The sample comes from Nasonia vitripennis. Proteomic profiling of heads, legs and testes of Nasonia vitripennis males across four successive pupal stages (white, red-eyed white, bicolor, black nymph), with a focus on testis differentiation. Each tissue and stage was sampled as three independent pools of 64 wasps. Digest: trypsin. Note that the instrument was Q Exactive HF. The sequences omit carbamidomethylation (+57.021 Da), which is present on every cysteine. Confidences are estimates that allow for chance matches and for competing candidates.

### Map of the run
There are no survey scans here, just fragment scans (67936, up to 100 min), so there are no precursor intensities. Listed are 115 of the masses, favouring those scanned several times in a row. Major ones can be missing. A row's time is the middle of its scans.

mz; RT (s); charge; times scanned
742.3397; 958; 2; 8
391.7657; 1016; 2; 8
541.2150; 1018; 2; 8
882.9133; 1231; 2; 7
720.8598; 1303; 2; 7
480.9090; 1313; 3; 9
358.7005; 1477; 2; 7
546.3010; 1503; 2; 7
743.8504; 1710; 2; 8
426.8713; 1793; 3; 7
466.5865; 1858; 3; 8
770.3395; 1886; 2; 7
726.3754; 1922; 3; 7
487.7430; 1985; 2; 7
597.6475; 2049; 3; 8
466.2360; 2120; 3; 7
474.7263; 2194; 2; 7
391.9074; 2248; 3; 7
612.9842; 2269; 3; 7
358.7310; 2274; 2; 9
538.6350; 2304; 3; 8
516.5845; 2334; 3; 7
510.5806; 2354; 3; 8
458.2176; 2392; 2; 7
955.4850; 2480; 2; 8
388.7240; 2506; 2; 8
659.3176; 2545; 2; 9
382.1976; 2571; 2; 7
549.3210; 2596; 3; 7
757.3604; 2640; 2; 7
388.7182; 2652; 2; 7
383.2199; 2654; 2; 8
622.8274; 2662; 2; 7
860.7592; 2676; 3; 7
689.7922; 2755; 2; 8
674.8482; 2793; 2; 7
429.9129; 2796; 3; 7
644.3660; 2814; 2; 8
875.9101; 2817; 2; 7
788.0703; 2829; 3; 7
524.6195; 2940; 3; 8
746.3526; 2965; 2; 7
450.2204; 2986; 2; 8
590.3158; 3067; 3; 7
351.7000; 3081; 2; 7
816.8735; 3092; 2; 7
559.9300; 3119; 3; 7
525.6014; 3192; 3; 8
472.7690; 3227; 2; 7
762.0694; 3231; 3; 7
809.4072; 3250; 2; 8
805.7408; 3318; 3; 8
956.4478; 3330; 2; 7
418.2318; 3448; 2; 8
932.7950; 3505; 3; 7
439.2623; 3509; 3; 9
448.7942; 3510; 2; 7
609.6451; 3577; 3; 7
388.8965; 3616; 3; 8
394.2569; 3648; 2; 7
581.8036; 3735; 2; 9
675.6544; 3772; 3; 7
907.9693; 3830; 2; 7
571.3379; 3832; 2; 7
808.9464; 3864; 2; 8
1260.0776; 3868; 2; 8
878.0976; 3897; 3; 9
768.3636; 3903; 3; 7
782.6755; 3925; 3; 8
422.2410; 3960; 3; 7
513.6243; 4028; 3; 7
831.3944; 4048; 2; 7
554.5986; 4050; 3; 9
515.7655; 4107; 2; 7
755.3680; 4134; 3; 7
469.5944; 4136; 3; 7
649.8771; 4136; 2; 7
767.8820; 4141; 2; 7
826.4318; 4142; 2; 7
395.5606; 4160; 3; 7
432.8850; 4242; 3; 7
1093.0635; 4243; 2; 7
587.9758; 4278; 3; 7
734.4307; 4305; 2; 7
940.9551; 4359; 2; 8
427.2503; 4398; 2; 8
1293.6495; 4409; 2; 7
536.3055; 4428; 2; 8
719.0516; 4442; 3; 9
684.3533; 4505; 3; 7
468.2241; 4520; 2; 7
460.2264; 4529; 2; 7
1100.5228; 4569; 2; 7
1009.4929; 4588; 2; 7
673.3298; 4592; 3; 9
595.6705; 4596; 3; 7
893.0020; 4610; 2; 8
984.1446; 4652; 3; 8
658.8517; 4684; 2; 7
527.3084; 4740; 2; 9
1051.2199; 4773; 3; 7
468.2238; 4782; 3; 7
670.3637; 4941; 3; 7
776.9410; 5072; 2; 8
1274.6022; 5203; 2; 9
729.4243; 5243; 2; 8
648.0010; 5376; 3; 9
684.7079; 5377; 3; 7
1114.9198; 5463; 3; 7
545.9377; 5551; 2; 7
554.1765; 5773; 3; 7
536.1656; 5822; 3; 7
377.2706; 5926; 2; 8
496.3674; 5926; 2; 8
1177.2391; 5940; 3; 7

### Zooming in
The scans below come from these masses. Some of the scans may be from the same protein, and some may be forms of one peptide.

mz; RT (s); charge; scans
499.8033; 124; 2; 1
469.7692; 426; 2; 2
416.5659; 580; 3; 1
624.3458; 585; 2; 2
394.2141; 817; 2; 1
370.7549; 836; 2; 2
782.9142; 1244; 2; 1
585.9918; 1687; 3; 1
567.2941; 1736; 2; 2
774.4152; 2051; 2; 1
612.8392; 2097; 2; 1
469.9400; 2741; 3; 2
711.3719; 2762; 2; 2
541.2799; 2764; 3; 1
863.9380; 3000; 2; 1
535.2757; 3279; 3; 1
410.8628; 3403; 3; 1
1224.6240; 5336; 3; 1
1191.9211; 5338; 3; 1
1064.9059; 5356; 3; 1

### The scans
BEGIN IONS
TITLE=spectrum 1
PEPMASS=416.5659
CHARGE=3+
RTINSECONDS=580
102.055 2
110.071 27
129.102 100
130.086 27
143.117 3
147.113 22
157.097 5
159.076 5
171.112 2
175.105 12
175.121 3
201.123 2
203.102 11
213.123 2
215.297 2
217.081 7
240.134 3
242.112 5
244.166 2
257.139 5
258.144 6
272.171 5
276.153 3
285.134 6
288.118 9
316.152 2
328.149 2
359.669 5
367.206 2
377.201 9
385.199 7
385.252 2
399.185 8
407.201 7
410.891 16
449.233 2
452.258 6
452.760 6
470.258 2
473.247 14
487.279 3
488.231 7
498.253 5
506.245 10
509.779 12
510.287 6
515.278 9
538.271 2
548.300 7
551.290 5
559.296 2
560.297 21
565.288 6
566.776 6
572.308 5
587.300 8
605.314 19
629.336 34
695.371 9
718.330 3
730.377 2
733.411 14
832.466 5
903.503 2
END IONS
Peak identities:
147.11: y1 +K
276.15: y2 +E
377.20: y3 +T
506.25: y4 +E
605.31: y5 +V
733.41: y6 +K
367.21: y6^2+
832.47: y7 +V
903.50: y8 +A
452.26: y8^2+
509.78: y9^2+ +D
560.30: y10^2+ +T
515.28: b5
258.14: b5^2+
551.29: b10^2+
129.10: y1-H2O
130.09: y1-NH3
488.23: y4-H2O
587.30: y5-H2O
213.12: b2-NH3
328.15: b3-NH3
399.19: b4-NH3
498.25: b5-NH3
410.89: p-NH3^3+
288.12: TDA internal
102.06: E immonium
452.76: y8^2+ isotope
Peptide call: KTDAVKVETEK [0.99]

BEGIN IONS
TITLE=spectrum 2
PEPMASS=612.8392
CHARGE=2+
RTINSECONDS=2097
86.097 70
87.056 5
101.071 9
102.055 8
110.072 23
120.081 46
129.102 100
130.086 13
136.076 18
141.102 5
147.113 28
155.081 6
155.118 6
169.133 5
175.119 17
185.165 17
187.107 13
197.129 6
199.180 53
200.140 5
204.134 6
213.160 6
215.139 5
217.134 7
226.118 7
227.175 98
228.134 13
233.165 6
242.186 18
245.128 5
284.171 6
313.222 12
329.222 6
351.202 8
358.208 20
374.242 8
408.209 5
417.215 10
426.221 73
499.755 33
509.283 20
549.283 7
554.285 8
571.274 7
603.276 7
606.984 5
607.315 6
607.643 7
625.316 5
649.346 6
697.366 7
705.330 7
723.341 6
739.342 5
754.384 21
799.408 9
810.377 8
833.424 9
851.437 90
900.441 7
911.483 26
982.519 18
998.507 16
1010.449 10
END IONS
Peak identities:
147.11: y1 +K
284.17: y2 +H
509.28: y4 +PQ
697.37: y6 +ST
754.38: y7 +G
851.44: y8 +P
426.22: y8^2+
998.51: y9 +F
499.76: y9^2+
227.18: b2 +IL
374.24: b3 +F
129.10: y1-H2O
130.09: y1-NH3
833.42: y8-H2O
417.22: y8-H2O^2+
199.18: a2
155.08: PG internal
217.13: FP-CO internal
226.12: PQ internal
245.13: FP internal
86.10: L/I immonium
101.07: Q immonium
110.07: H immonium
120.08: F immonium
Peptide call: ILFPGSTPQHK [0.99]

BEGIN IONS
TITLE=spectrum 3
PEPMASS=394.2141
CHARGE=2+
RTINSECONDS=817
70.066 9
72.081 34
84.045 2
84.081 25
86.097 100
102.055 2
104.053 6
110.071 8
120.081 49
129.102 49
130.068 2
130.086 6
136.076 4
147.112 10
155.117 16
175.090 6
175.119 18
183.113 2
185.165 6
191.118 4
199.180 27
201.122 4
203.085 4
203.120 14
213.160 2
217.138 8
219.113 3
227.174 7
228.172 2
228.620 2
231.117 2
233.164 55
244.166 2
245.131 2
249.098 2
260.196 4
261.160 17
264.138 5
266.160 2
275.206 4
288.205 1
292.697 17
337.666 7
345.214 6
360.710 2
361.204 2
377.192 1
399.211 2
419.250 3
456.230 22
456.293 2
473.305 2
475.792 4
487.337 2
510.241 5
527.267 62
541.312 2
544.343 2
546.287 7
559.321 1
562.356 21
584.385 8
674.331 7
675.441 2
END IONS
Peak identities:
175.12: y1 +R
399.21: y3 +SH
456.23: y4 +G
228.62: y4^2+
527.27: y5 +A
264.14: y5^2+
674.33: y6 +F
337.67: y6^2+
261.16: b2 +LF
510.24: y5-NH3
233.16: a2
191.12: FA-CO internal
219.11: FA internal
86.10: L/I immonium
110.07: H immonium
120.08: F immonium
Peptide call: LFAGSHR [0.98]

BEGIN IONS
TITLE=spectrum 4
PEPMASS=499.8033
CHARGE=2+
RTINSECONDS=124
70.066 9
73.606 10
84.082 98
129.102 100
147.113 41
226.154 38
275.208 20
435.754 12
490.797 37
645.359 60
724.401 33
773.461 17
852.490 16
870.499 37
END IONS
Peak identities:
147.11: y1 +K
275.21: y2 +K
645.36: y6
773.46: y7 +K
870.50: y8 +P
435.75: y8^2+
226.15: b2 +KP
724.40: b7
852.49: b8 +K
129.10: y1-H2O
490.80: p-H2O^2+
70.07: P immonium
84.08: K-NH3 immonium
Peptide call: KPKPSGEKK [0.99]

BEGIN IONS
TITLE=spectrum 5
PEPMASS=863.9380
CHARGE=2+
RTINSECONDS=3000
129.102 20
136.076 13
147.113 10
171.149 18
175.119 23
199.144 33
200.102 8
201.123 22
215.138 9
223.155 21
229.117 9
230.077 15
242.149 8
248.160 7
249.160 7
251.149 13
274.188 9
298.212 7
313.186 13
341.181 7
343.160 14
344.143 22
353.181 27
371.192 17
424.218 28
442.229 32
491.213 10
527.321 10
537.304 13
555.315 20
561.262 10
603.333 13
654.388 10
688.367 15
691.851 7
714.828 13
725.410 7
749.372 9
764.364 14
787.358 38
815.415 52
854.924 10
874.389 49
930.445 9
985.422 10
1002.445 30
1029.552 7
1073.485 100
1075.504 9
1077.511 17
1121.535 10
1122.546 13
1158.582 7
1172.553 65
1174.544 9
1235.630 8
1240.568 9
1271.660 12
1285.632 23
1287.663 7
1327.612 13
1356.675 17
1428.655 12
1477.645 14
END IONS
Peak identities:
175.12: y1 +R
561.26: y5
787.36: y7 +PE
874.39: y8 +S
1002.45: y9 +Q
1073.49: y10 +A
1172.55: y11 +V
1285.63: y12 +L
1356.68: y13 +A
371.19: b3 +ELQ
442.23: b4 +A
555.32: b5 +L
654.39: b6 +V
985.42: y9-NH3
353.18: b3-H2O
424.22: b4-H2O
537.30: b5-H2O
215.14: a2
527.32: a5
854.92: p-H2O^2+
200.10: QA internal
242.15: LQ internal
313.19: LQA internal
Peptide call: ELQALVAQSPEGEEAR [0.99]

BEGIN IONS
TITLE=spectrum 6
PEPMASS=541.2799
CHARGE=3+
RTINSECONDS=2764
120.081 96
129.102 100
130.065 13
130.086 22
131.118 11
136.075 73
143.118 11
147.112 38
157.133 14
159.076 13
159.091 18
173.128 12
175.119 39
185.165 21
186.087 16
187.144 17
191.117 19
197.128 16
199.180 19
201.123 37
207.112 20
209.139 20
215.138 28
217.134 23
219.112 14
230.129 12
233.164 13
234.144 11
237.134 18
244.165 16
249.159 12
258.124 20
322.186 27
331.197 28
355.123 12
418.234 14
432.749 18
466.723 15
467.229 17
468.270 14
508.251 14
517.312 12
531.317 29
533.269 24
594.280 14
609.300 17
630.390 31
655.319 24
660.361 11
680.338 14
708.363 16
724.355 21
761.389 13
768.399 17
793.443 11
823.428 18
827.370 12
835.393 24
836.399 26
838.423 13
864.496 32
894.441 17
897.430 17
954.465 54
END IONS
Peak identities:
147.11: y1 +K
234.14: y2 +S
331.20: y3 +P
418.23: y4 +S
531.32: y5 +L
793.44: y7 +YV
680.34: b7
827.37: b8 +M[Oxidation]
130.09: y1-NH3
655.32: y12-NH3^2+
129.10: a2
136.08: Y immonium
Peptide call: VGHGTLDM[Oxidation]YVLSPSK isolated at M+2 [0.99]

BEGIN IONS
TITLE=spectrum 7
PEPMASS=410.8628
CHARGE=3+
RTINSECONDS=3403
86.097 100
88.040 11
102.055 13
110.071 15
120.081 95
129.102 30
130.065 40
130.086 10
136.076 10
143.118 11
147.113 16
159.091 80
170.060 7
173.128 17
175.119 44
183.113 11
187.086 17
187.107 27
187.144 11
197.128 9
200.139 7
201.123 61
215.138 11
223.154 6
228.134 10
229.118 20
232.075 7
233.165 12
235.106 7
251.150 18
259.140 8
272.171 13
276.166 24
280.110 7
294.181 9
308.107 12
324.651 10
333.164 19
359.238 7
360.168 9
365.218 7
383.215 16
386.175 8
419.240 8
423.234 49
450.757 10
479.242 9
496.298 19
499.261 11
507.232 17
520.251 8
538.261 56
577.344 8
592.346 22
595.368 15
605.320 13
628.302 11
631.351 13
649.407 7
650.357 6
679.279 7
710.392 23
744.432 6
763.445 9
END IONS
Peak identities:
175.12: y1 +R
276.17: y2 +T
423.23: y3 +F
538.26: y4 +D
200.14: b2 +KA
360.17: b3 +C
259.14: y2-NH3
520.25: y4-H2O
183.11: b2-NH3
88.04: D immonium
120.08: F immonium
159.09: W immonium
Peptide call: KACFWDFTR [0.99]

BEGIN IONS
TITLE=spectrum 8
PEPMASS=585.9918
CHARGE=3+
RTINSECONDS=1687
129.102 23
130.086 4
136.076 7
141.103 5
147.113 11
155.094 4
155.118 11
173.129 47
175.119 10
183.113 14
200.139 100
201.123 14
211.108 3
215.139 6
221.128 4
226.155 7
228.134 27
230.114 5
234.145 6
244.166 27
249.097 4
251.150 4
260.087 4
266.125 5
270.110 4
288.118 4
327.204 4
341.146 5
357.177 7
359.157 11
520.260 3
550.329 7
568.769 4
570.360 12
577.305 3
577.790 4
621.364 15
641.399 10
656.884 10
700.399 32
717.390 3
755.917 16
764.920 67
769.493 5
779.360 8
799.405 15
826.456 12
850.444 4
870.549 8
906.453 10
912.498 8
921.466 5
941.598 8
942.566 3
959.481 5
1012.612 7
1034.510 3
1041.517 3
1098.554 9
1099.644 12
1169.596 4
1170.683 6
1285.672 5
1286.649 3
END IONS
Peak identities:
147.11: y1 +K
244.17: y2 +P
570.36: y5 +PTK
641.40: y6 +A
769.49: y7 +K
870.55: y8 +T
1012.61: y10 +AA
1099.64: y11 +S
550.33: y11^2+
1170.68: y12 +A
621.36: y13^2+ +A
656.88: y14^2+ +A
700.40: y15^2+ +S
764.92: y16^2+ +E
228.13: b2 +NI
357.18: b3 +E
129.10: y1-H2O
130.09: y1-NH3
226.16: y2-H2O
755.92: y16-H2O^2+
211.11: b2-NH3
200.14: a2
230.11: SAA internal
270.11: ESA-H2O internal
288.12: ESA internal
327.20: PTK internal
359.16: ESAA internal
Peptide call: NIESAAASAATKAPTKPK [0.99]

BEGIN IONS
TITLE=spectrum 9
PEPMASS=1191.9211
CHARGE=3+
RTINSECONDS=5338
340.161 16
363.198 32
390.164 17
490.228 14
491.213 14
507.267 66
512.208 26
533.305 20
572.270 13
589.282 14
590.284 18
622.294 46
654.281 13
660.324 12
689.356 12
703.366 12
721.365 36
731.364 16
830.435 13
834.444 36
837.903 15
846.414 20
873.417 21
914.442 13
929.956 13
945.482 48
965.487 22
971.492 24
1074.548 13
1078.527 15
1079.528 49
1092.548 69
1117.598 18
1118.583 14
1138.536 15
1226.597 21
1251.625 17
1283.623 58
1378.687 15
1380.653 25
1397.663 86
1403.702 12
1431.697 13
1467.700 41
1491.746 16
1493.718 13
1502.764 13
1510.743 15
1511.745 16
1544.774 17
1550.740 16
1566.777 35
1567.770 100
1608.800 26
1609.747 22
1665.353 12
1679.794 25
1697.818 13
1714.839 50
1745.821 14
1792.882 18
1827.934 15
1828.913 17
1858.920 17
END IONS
Peak identities:
507.27: y5
622.29: y6 +D
721.37: y7 +V
834.44: y8 +L
965.49: y9 +M
1079.53: y10 +N
1226.60: y11 +F
1283.62: y12 +G
1397.66: y13 +N
1510.74: y14 +I
1567.77: y15 +G
1714.84: y16 +F
1827.93: y17 +L
846.41: b7
945.48: b8 +V
1092.55: b9 +F
1431.70: b13
837.90: b16^2+ +GDA
1745.82: b17 +A
873.42: b17^2+
1858.92: b18 +L
929.96: b18^2+
1493.72: y14-NH3
1550.74: y15-NH3
1697.82: y16-NH3
1074.55: b9-H2O
1467.70: b28-NH3^2+
1403.70: a13
340.16: PGGQ internal
512.21: PGGQGD internal
1511.75: y14 isotope
Peptide call: FSHPTLYVFPGGQGDAALFGINGFNMLVDGGFAR isolated at M+1 [0.99]

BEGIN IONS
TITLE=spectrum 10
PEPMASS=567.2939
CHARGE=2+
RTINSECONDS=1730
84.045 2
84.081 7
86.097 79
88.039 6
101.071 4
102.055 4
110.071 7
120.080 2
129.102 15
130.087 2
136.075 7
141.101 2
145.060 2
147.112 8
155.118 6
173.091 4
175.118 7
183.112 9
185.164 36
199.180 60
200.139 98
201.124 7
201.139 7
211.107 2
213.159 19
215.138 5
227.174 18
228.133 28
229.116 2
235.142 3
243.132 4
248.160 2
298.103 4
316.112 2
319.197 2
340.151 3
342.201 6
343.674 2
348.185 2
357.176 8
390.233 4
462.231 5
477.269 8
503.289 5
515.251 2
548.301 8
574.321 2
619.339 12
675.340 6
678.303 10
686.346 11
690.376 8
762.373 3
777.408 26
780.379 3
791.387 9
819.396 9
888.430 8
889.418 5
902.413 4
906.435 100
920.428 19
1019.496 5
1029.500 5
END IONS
Relative to scan 8, the neutral mass is about 622.38 Da lighter. Recurring here: that scan's b2, b3 and y1. Moved by the same mass: scan 8's y10 to 390.23 (y4 here), y11 to 477.27 (y5 here), y12 to 548.30 (y6 here).
Peak identities:
147.11: y1 +K
248.16: y2 +T
319.20: y3 +A
390.23: y4 +A
477.27: y5 +S
548.30: y6 +A
619.34: y7 +A
690.38: y8 +A
777.41: y9 +S
228.13: b2 +NI
357.18: b3 +E
129.10: y1-H2O
130.09: y1-NH3
889.42: y10-NH3
211.11: b2-NH3
340.15: b3-NH3
200.14: a2
173.09: AT internal
215.14: IE-CO internal
243.13: IE internal
84.05: E-H2O immonium
84.08: K-NH3 immonium
86.10: L/I immonium
102.06: E immonium
Peptide call: NIESAAASAATK [0.99]
Another precursor seems to contribute: LISGSGDNTLR/2 at m/z 566.80, with y1 175.12, b2 227.17, y4 503.29, y6 675.34, y7 762.37, y8 819.40

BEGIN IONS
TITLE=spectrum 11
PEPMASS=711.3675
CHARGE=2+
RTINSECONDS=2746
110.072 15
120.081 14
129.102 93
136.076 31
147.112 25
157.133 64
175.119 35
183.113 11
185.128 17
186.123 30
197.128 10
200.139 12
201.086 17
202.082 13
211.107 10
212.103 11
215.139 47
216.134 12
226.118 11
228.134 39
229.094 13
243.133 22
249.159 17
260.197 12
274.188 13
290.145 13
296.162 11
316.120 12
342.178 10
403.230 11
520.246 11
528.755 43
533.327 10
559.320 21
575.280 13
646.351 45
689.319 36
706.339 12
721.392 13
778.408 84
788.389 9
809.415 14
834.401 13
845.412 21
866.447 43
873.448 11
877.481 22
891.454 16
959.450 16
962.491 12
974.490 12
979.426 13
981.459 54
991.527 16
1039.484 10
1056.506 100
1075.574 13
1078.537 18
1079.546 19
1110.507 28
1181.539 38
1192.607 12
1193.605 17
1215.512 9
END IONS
Peak identities:
147.11: y1 +K
260.20: y2 +L
533.33: y5 +SSV
721.39: y7 +GM
778.41: y8 +G
877.48: y9 +V
991.53: y10 +N
1078.54: y11 +S
1192.61: y12 +N
228.13: b2 +IN
342.18: b3 +N
129.10: y1-H2O
646.35: y6-H2O
974.49: y10-NH3
211.11: b2-NH3
200.14: a2
1079.55: y11 isotope
1193.61: y12 isotope
Peptide call: INNSNVGGMSSVLK isolated at M+2 [0.99]

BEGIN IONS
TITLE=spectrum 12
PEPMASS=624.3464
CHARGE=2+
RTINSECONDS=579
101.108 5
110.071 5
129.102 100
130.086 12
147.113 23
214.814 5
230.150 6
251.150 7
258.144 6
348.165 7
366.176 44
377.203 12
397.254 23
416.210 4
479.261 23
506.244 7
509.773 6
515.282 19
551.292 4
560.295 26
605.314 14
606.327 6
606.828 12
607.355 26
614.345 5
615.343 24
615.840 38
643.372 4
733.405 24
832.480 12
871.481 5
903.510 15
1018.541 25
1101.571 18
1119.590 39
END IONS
The same neutral mass as scan 1, in a different charge state and at about the same time. The peaks in common include scan 1's y3, y4, y5, y6, y7, y8, y9^2+ and y10^2+.
Peak identities:
147.11: y1 +K
377.20: y3 +TE
506.24: y4 +E
605.31: y5 +V
733.41: y6 +K
832.48: y7 +V
903.51: y8 +A
1018.54: y9 +D
509.77: y9^2+
1119.59: y10 +T
560.30: y10^2+
230.15: b2 +KT
416.21: b4 +DA
515.28: b5 +V
258.14: b5^2+
643.37: b6 +K
871.48: b8 +VE
1101.57: b10 +TE
551.29: b10^2+
129.10: y1-H2O
130.09: y1-NH3
101.11: a1
615.34: p-H2O^2+
615.84: p-NH3^2+
Peptide call: KTDAVKVETEK [0.99]

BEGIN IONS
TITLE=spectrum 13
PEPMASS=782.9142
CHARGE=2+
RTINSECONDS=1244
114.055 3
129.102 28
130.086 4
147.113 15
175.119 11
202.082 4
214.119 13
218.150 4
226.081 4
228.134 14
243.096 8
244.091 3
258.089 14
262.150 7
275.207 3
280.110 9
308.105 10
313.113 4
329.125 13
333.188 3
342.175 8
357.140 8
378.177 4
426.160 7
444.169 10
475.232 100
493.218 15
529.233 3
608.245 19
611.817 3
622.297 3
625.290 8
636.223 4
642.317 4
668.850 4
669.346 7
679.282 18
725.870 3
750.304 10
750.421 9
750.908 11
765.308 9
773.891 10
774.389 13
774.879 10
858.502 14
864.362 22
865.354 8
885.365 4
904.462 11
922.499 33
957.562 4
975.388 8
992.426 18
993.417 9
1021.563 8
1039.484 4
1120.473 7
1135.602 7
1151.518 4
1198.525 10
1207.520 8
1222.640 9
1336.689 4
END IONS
Peak identities:
147.11: y1 +K
275.21: y2 +K
922.50: y9
1021.56: y10 +V
1135.60: y11 +N
1222.64: y12 +S
611.82: y12^2+
1336.69: y13 +N
668.85: y13^2+
725.87: y14^2+ +N
228.13: b2 +IN
342.18: b3 +N
642.32: b6 +SNV
129.10: y1-H2O
130.09: y1-NH3
858.50: y9-CH4SO
957.56: y10-CH4SO
625.29: b6-NH3
773.89: p-NH3^2+
214.12: VGG internal
669.35: y13^2+ isotope
774.39: p-NH3^2+ isotope
Peptide call: INNSNVGGM[Oxidation]SSVLKK isolated at M+1 [0.99]

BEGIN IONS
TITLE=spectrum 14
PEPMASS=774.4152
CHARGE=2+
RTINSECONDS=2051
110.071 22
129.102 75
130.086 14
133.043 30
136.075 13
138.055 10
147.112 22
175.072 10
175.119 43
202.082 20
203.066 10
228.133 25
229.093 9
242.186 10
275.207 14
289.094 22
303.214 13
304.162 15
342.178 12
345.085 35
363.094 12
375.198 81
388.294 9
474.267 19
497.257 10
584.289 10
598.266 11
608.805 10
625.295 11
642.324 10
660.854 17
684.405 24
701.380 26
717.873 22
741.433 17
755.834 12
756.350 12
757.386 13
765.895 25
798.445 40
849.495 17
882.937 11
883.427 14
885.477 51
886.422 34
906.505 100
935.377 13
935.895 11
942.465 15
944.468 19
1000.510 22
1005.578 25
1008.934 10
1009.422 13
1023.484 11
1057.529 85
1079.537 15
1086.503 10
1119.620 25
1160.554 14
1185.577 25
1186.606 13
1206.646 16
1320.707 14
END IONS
Peak identities:
147.11: y1 +K
275.21: y2 +K
388.29: y3 +L
849.50: y8
906.51: y9 +G
1005.58: y10 +V
1119.62: y11 +N
1206.65: y12 +S
1320.71: y13 +N
660.85: y13^2+
717.87: y14^2+ +N
228.13: b2 +IN
342.18: b3 +N
642.32: b6 +SNV
756.35: b8 +GG
1160.55: b12
129.10: y1-H2O
130.09: y1-NH3
625.30: b6-NH3
765.90: p-NH3^2+
Peptide call: INNSNVGGMSSVLKK [0.99]

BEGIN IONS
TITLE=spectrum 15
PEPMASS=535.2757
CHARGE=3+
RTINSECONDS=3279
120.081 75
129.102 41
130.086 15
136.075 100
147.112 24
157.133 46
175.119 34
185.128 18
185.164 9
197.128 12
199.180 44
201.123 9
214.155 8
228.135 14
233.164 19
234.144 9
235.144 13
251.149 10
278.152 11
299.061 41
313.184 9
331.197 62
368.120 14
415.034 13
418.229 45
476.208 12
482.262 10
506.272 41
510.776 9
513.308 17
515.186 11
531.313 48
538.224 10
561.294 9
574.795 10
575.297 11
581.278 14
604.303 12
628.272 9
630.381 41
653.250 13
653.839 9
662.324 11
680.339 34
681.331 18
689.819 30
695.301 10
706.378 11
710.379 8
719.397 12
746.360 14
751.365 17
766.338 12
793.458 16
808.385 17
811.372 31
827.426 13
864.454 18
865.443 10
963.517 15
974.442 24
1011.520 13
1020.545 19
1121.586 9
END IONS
Peak identities:
147.11: y1 +K
234.14: y2 +S
331.20: y3 +P
418.23: y4 +S
531.31: y5 +L
630.38: y6 +V
680.34: b7
811.37: b8 +M
974.44: b9 +Y
130.09: y1-NH3
313.18: y3-H2O
513.31: y5-H2O
662.32: b7-H2O
129.10: a2
136.08: Y immonium
Peptide call: VGHGTLDMYVLSPSK [0.99]

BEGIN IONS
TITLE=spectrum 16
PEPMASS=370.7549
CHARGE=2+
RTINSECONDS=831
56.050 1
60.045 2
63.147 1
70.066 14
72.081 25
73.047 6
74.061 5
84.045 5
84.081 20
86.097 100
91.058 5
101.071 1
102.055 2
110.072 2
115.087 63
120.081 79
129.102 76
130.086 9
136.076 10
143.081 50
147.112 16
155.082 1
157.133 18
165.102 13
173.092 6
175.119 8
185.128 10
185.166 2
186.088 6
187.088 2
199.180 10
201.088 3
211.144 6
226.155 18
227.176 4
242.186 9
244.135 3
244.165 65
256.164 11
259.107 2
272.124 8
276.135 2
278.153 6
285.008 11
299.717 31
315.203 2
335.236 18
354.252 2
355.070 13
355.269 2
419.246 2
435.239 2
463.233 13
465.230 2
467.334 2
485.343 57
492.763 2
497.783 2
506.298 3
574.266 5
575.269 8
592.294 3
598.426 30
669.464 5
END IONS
Peak identities:
147.11: y1 +K
244.17: y2 +P
485.34: y4 +LK
598.43: y5 +I
299.72: y5^2+
669.46: y6 +A
335.24: y6^2+
143.08: b2 +AA
256.16: b3 +I
129.10: y1-H2O
130.09: y1-NH3
226.16: y2-H2O
354.25: y3-H2O
467.33: y4-H2O
115.09: a2
157.13: AI-CO internal
185.13: AI internal
199.18: IL-CO internal
227.18: IL internal
242.19: LK internal
355.27: ILK internal
70.07: P immonium
84.08: K-NH3 immonium
86.10: L/I immonium
Peptide call: AAILKPK [0.95]

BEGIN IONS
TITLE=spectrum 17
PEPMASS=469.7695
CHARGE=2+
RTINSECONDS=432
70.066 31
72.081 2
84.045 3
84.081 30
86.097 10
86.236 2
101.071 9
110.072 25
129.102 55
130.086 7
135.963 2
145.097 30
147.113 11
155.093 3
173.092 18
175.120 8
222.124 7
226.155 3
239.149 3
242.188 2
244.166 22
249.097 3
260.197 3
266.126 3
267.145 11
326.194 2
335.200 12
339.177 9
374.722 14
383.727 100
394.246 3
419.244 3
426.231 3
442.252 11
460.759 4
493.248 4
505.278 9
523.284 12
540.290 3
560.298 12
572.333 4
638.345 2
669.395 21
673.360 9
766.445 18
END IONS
Peak identities:
147.11: y1 +K
244.17: y2 +P
669.40: y6
335.20: y6^2+
766.45: y7 +P
383.73: y7^2+
419.24: y8^2+ +A
173.09: b2 +TA
129.10: y1-H2O
130.09: y1-NH3
226.16: y2-H2O
326.19: y6-H2O^2+
374.72: y7-H2O^2+
145.10: a2
460.76: p-H2O^2+
394.25: PPAK internal
523.28: PPAKE internal
70.07: P immonium
84.05: E-H2O immonium
84.08: K-NH3 immonium
Peptide call: TAPPAKEPK [0.99]

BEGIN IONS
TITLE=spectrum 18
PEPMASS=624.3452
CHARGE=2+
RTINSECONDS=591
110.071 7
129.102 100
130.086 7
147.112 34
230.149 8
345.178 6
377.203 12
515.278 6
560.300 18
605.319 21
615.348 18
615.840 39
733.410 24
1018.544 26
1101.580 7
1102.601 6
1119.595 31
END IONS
The same neutral mass as scan 1, in a different charge state and at about the same time. The peaks in common include scan 1's b5, y1, y3, y5, y6 and y10^2+.
Peak identities:
147.11: y1 +K
377.20: y3 +TE
605.32: y5 +VE
733.41: y6 +K
1018.54: y9 +DAV
1119.60: y10 +T
560.30: y10^2+
230.15: b2 +KT
345.18: b3 +D
515.28: b5 +AV
1101.58: b10
129.10: y1-H2O
130.09: y1-NH3
615.35: p-H2O^2+
615.84: p-NH3^2+
Peptide call: KTDAVKVETEK [0.99]

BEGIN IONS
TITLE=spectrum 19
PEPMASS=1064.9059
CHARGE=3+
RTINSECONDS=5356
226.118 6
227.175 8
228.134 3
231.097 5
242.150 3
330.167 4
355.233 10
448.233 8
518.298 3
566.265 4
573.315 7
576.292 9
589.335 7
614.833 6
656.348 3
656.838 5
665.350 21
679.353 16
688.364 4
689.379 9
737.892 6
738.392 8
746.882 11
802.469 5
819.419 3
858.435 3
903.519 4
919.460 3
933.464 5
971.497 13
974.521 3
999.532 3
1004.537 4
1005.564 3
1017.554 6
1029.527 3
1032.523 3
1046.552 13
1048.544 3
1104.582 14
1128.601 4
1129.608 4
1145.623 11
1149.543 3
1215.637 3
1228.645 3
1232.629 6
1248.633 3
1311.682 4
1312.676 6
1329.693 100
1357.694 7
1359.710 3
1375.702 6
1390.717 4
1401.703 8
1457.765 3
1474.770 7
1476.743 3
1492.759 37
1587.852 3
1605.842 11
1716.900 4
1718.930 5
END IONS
Peak identities:
448.23: y3 +CIR
576.29: y4 +Q
689.38: y5 +L
802.47: y6 +L
903.52: y7 +T
1017.55: y8 +N
1104.58: y9 +S
1232.63: y10 +Q
1329.69: y11 +P
665.35: y11^2+
1492.76: y12 +Y
746.88: y12^2+
1605.84: y13 +I
1718.93: y14 +L
227.18: b2 +LI
355.23: b3 +Q
518.30: b4 +Y
589.34: b5 +A
819.42: b7 +TE
933.46: b8 +N
1046.55: b9 +L
1145.62: b10 +V
1375.70: b12 +TE
1474.77: b13 +V
1587.85: b14 +L
999.53: y8-H2O
1311.68: y11-H2O
1312.68: y11-NH3
656.35: y11-H2O^2+
656.84: y11-NH3^2+
1029.53: b9-NH3
1128.60: b10-NH3
1228.65: b11-H2O
1357.69: b12-H2O
1457.77: b13-NH3
226.12: PQ internal
228.13: NL internal
231.10: TE internal
242.15: IQ internal
330.17: VTE internal
1129.61: b10-NH3 isotope
Peptide call: LIQYATENLVTEVLIYPQSNTLLQCIR [0.99]

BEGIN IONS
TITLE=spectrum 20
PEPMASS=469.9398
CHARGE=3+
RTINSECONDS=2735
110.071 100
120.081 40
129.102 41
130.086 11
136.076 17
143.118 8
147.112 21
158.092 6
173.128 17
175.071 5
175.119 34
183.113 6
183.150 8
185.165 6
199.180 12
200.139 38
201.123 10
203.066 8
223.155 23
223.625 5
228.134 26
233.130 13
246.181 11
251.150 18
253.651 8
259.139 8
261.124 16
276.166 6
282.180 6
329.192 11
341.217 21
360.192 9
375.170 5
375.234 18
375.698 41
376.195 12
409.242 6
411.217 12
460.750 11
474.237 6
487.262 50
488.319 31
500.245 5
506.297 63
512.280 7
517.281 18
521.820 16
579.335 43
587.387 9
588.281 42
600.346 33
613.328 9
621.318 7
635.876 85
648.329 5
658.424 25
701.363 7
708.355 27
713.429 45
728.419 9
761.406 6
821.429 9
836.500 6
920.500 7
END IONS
Peak identities:
175.12: y1 +R
276.17: y2 +T
375.23: y3 +V
488.32: y4 +L
587.39: y5 +V
658.42: y6 +A
521.82: y9^2+ +RLD
579.34: y10^2+ +D
635.88: y11^2+ +L
251.15: b2 +HL
375.70: b6^2+
821.43: b7 +A
411.22: b7^2+
920.50: b8 +V
460.75: b8^2+
158.09: y1-NH3
259.14: y2-NH3
223.16: a2
173.13: VT-CO internal
183.11: VT-H2O internal
201.12: VT internal
500.25: DRLD internal
110.07: H immonium
Peptide call: HLDRLDAVLVTR [0.99]
Another precursor seems to contribute: NLIIPGGTR/2 at m/z 470.78, with b2 228.13, b3 341.22, y5 487.26, y6 600.35, y7 713.43

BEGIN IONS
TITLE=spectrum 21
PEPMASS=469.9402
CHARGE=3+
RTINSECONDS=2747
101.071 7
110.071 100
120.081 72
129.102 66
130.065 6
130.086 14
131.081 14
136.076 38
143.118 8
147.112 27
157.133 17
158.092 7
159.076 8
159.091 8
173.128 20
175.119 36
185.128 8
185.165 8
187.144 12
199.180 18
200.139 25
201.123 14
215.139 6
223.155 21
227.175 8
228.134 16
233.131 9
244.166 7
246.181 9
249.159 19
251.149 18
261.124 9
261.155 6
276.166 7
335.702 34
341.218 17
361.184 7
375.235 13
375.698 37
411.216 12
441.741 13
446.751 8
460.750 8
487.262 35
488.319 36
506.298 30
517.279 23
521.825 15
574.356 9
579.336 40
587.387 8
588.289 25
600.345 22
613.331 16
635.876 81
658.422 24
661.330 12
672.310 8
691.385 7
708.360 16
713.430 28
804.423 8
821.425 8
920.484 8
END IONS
The same precursor as scan 20 and at about the same time. The peaks in common include that scan's y2, y3, y4, y5, y6, y9^2+, y10^2+ and y11^2+.
Peak identities:
175.12: y1 +R
276.17: y2 +T
375.24: y3 +V
488.32: y4 +L
587.39: y5 +V
658.42: y6 +A
521.83: y9^2+ +RLD
579.34: y10^2+ +D
635.88: y11^2+ +L
251.15: b2 +HL
375.70: b6^2+
821.43: b7 +A
411.22: b7^2+
460.75: b8^2+ +V
158.09: y1-NH3
223.16: a2
110.07: H immonium
Peptide call: HLDRLDAVLVTR [0.99]
Another precursor seems to contribute: NLIIPGGTR/2 at m/z 470.78, with b2 228.13, b3 341.22, y5 487.26, y6 600.35, y7 713.43

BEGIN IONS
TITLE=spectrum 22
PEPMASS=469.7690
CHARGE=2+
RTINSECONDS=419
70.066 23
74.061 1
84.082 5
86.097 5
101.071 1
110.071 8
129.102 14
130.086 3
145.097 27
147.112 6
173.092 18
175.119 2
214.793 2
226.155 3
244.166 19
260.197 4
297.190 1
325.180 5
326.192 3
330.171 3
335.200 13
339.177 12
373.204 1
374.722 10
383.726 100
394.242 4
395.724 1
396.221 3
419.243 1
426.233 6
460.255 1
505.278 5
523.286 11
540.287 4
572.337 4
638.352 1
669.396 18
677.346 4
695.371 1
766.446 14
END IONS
The same precursor as scan 17 and at about the same time. Shared peaks include that scan's b2, y1, y2, y6, y6^2+, y7, y7^2+ and y8^2+.
Peak identities:
147.11: y1 +K
244.17: y2 +P
373.20: y3 +E
572.34: y5 +AK
669.40: y6 +P
335.20: y6^2+
766.45: y7 +P
383.73: y7^2+
419.24: y8^2+ +A
173.09: b2 +TA
695.37: b7
129.10: y1-H2O
130.09: y1-NH3
226.16: y2-H2O
326.19: y6-H2O^2+
374.72: y7-H2O^2+
74.06: a1
145.10: a2
297.19: PAK internal
394.24: PPAK internal
426.23: PAKE internal
523.29: PPAKE internal
70.07: P immonium
84.08: K-NH3 immonium
Peptide call: TAPPAKEPK [0.99]

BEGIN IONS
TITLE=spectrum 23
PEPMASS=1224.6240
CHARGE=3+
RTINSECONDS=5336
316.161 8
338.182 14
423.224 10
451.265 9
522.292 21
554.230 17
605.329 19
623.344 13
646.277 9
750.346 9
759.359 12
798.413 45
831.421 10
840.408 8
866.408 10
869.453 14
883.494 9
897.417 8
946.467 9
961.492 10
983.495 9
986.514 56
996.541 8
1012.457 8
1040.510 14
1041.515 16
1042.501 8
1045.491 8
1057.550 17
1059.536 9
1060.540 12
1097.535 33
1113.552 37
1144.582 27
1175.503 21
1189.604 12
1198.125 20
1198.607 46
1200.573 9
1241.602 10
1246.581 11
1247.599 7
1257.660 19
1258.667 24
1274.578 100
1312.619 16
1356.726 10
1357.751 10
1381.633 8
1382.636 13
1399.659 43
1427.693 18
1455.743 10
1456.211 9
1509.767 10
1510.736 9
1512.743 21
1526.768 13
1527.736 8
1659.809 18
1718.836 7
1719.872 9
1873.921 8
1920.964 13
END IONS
Peak identities:
605.33: y5
831.42: y7 +PE
1113.55: y10 +PAN
1241.60: y11 +Q
1427.69: y12 +W
1526.77: y13 +V
866.41: b8
983.50: y17-H2O^2+
Peptide call: KDSTGMVFPAQNLVSICALLVWQPANPEDTITR [0.60]
Another precursor seems to contribute: SQSHNPVFDYVPPDLVTLFISNTGGNAPSYIYR/3 at m/z 1223.60, with y2 338.18, y3 451.27, b5 554.23, y6 798.41, y7 869.45, b8 897.42, y9 1040.51, y10 1097.54, b11 1274.58, y13 1399.66, y14 1512.74, y15 1659.81

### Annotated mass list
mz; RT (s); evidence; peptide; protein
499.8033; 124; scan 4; KPKPSGEKK; Microtubule-associated protein futsch (A0A7M7HGD8)
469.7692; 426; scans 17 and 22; TAPPAKEPK; Microtubule-associated protein futsch (A0A7M7HGD8)
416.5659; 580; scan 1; KTDAVKVETEK; Microtubule-associated protein futsch (A0A7M7HGD8)
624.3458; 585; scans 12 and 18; KTDAVKVETEK; Microtubule-associated protein futsch (A0A7M7HGD8)
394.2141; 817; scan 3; LFAGSHR; Microtubule-associated protein futsch (A0A7M7HGD8)
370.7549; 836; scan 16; AAILKPK; Microtubule-associated protein futsch (A0A7M7HGD8)
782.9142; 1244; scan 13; INNSNVGGM[Oxidation]SSVLKK isolated at M+1; Microtubule-associated protein futsch (A0A7M7HGD8)
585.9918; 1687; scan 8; NIESAAASAATKAPTKPK; Microtubule-associated protein futsch (A0A7M7HGD8)
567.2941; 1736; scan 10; NIESAAASAATK; Microtubule-associated protein futsch (A0A7M7HGD8)
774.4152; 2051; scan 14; INNSNVGGMSSVLKK; Microtubule-associated protein futsch (A0A7M7HGD8)
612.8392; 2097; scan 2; ILFPGSTPQHK; Microtubule-associated protein futsch (A0A7M7HGD8)
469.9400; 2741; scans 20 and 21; HLDRLDAVLVTR; Microtubule-associated protein futsch (A0A7M7HGD8)
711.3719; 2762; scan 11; INNSNVGGMSSVLK isolated at M+2; Microtubule-associated protein futsch (A0A7M7HGD8)
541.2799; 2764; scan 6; VGHGTLDM[Oxidation]YVLSPSK isolated at M+2; Microtubule-associated protein futsch (A0A7M7HGD8)
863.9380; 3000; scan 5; ELQALVAQSPEGEEAR; Microtubule-associated protein futsch (A0A7M7HGD8)
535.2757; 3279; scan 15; VGHGTLDMYVLSPSK; Microtubule-associated protein futsch (A0A7M7HGD8)
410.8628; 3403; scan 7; KACFWDFTR; Microtubule-associated protein futsch (A0A7M7HGD8)
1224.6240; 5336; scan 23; KDSTGMVFPAQNLVSICALLVWQPANPEDTITR (uncertain); Microtubule-associated protein futsch (A0A7M7HGD8), if the peptide is right
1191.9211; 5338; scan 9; FSHPTLYVFPGGQGDAALFGINGFNMLVDGGFAR isolated at M+1; Microtubule-associated protein futsch (A0A7M7HGD8)
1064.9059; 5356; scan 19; LIQYATENLVTEVLIYPQSNTLLQCIR; Microtubule-associated protein futsch (A0A7M7HGD8)

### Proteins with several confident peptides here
- Scans 1, 2, 3, 4, 5, 6, 7, 8, 9, 10, 11, 12, 13, 14, 15, 16, 17, 18, 19, 20, 21 and 22: 16 peptides of Microtubule-associated protein futsch (A0A7M7HGD8). These scans cover residues 94-109, 114-140, 271-340, 413-427, 446-452, 486-496, 533-539, 641-660, 698-706 and 766-783 of its 5421 residues. Scan 23 may belong here too.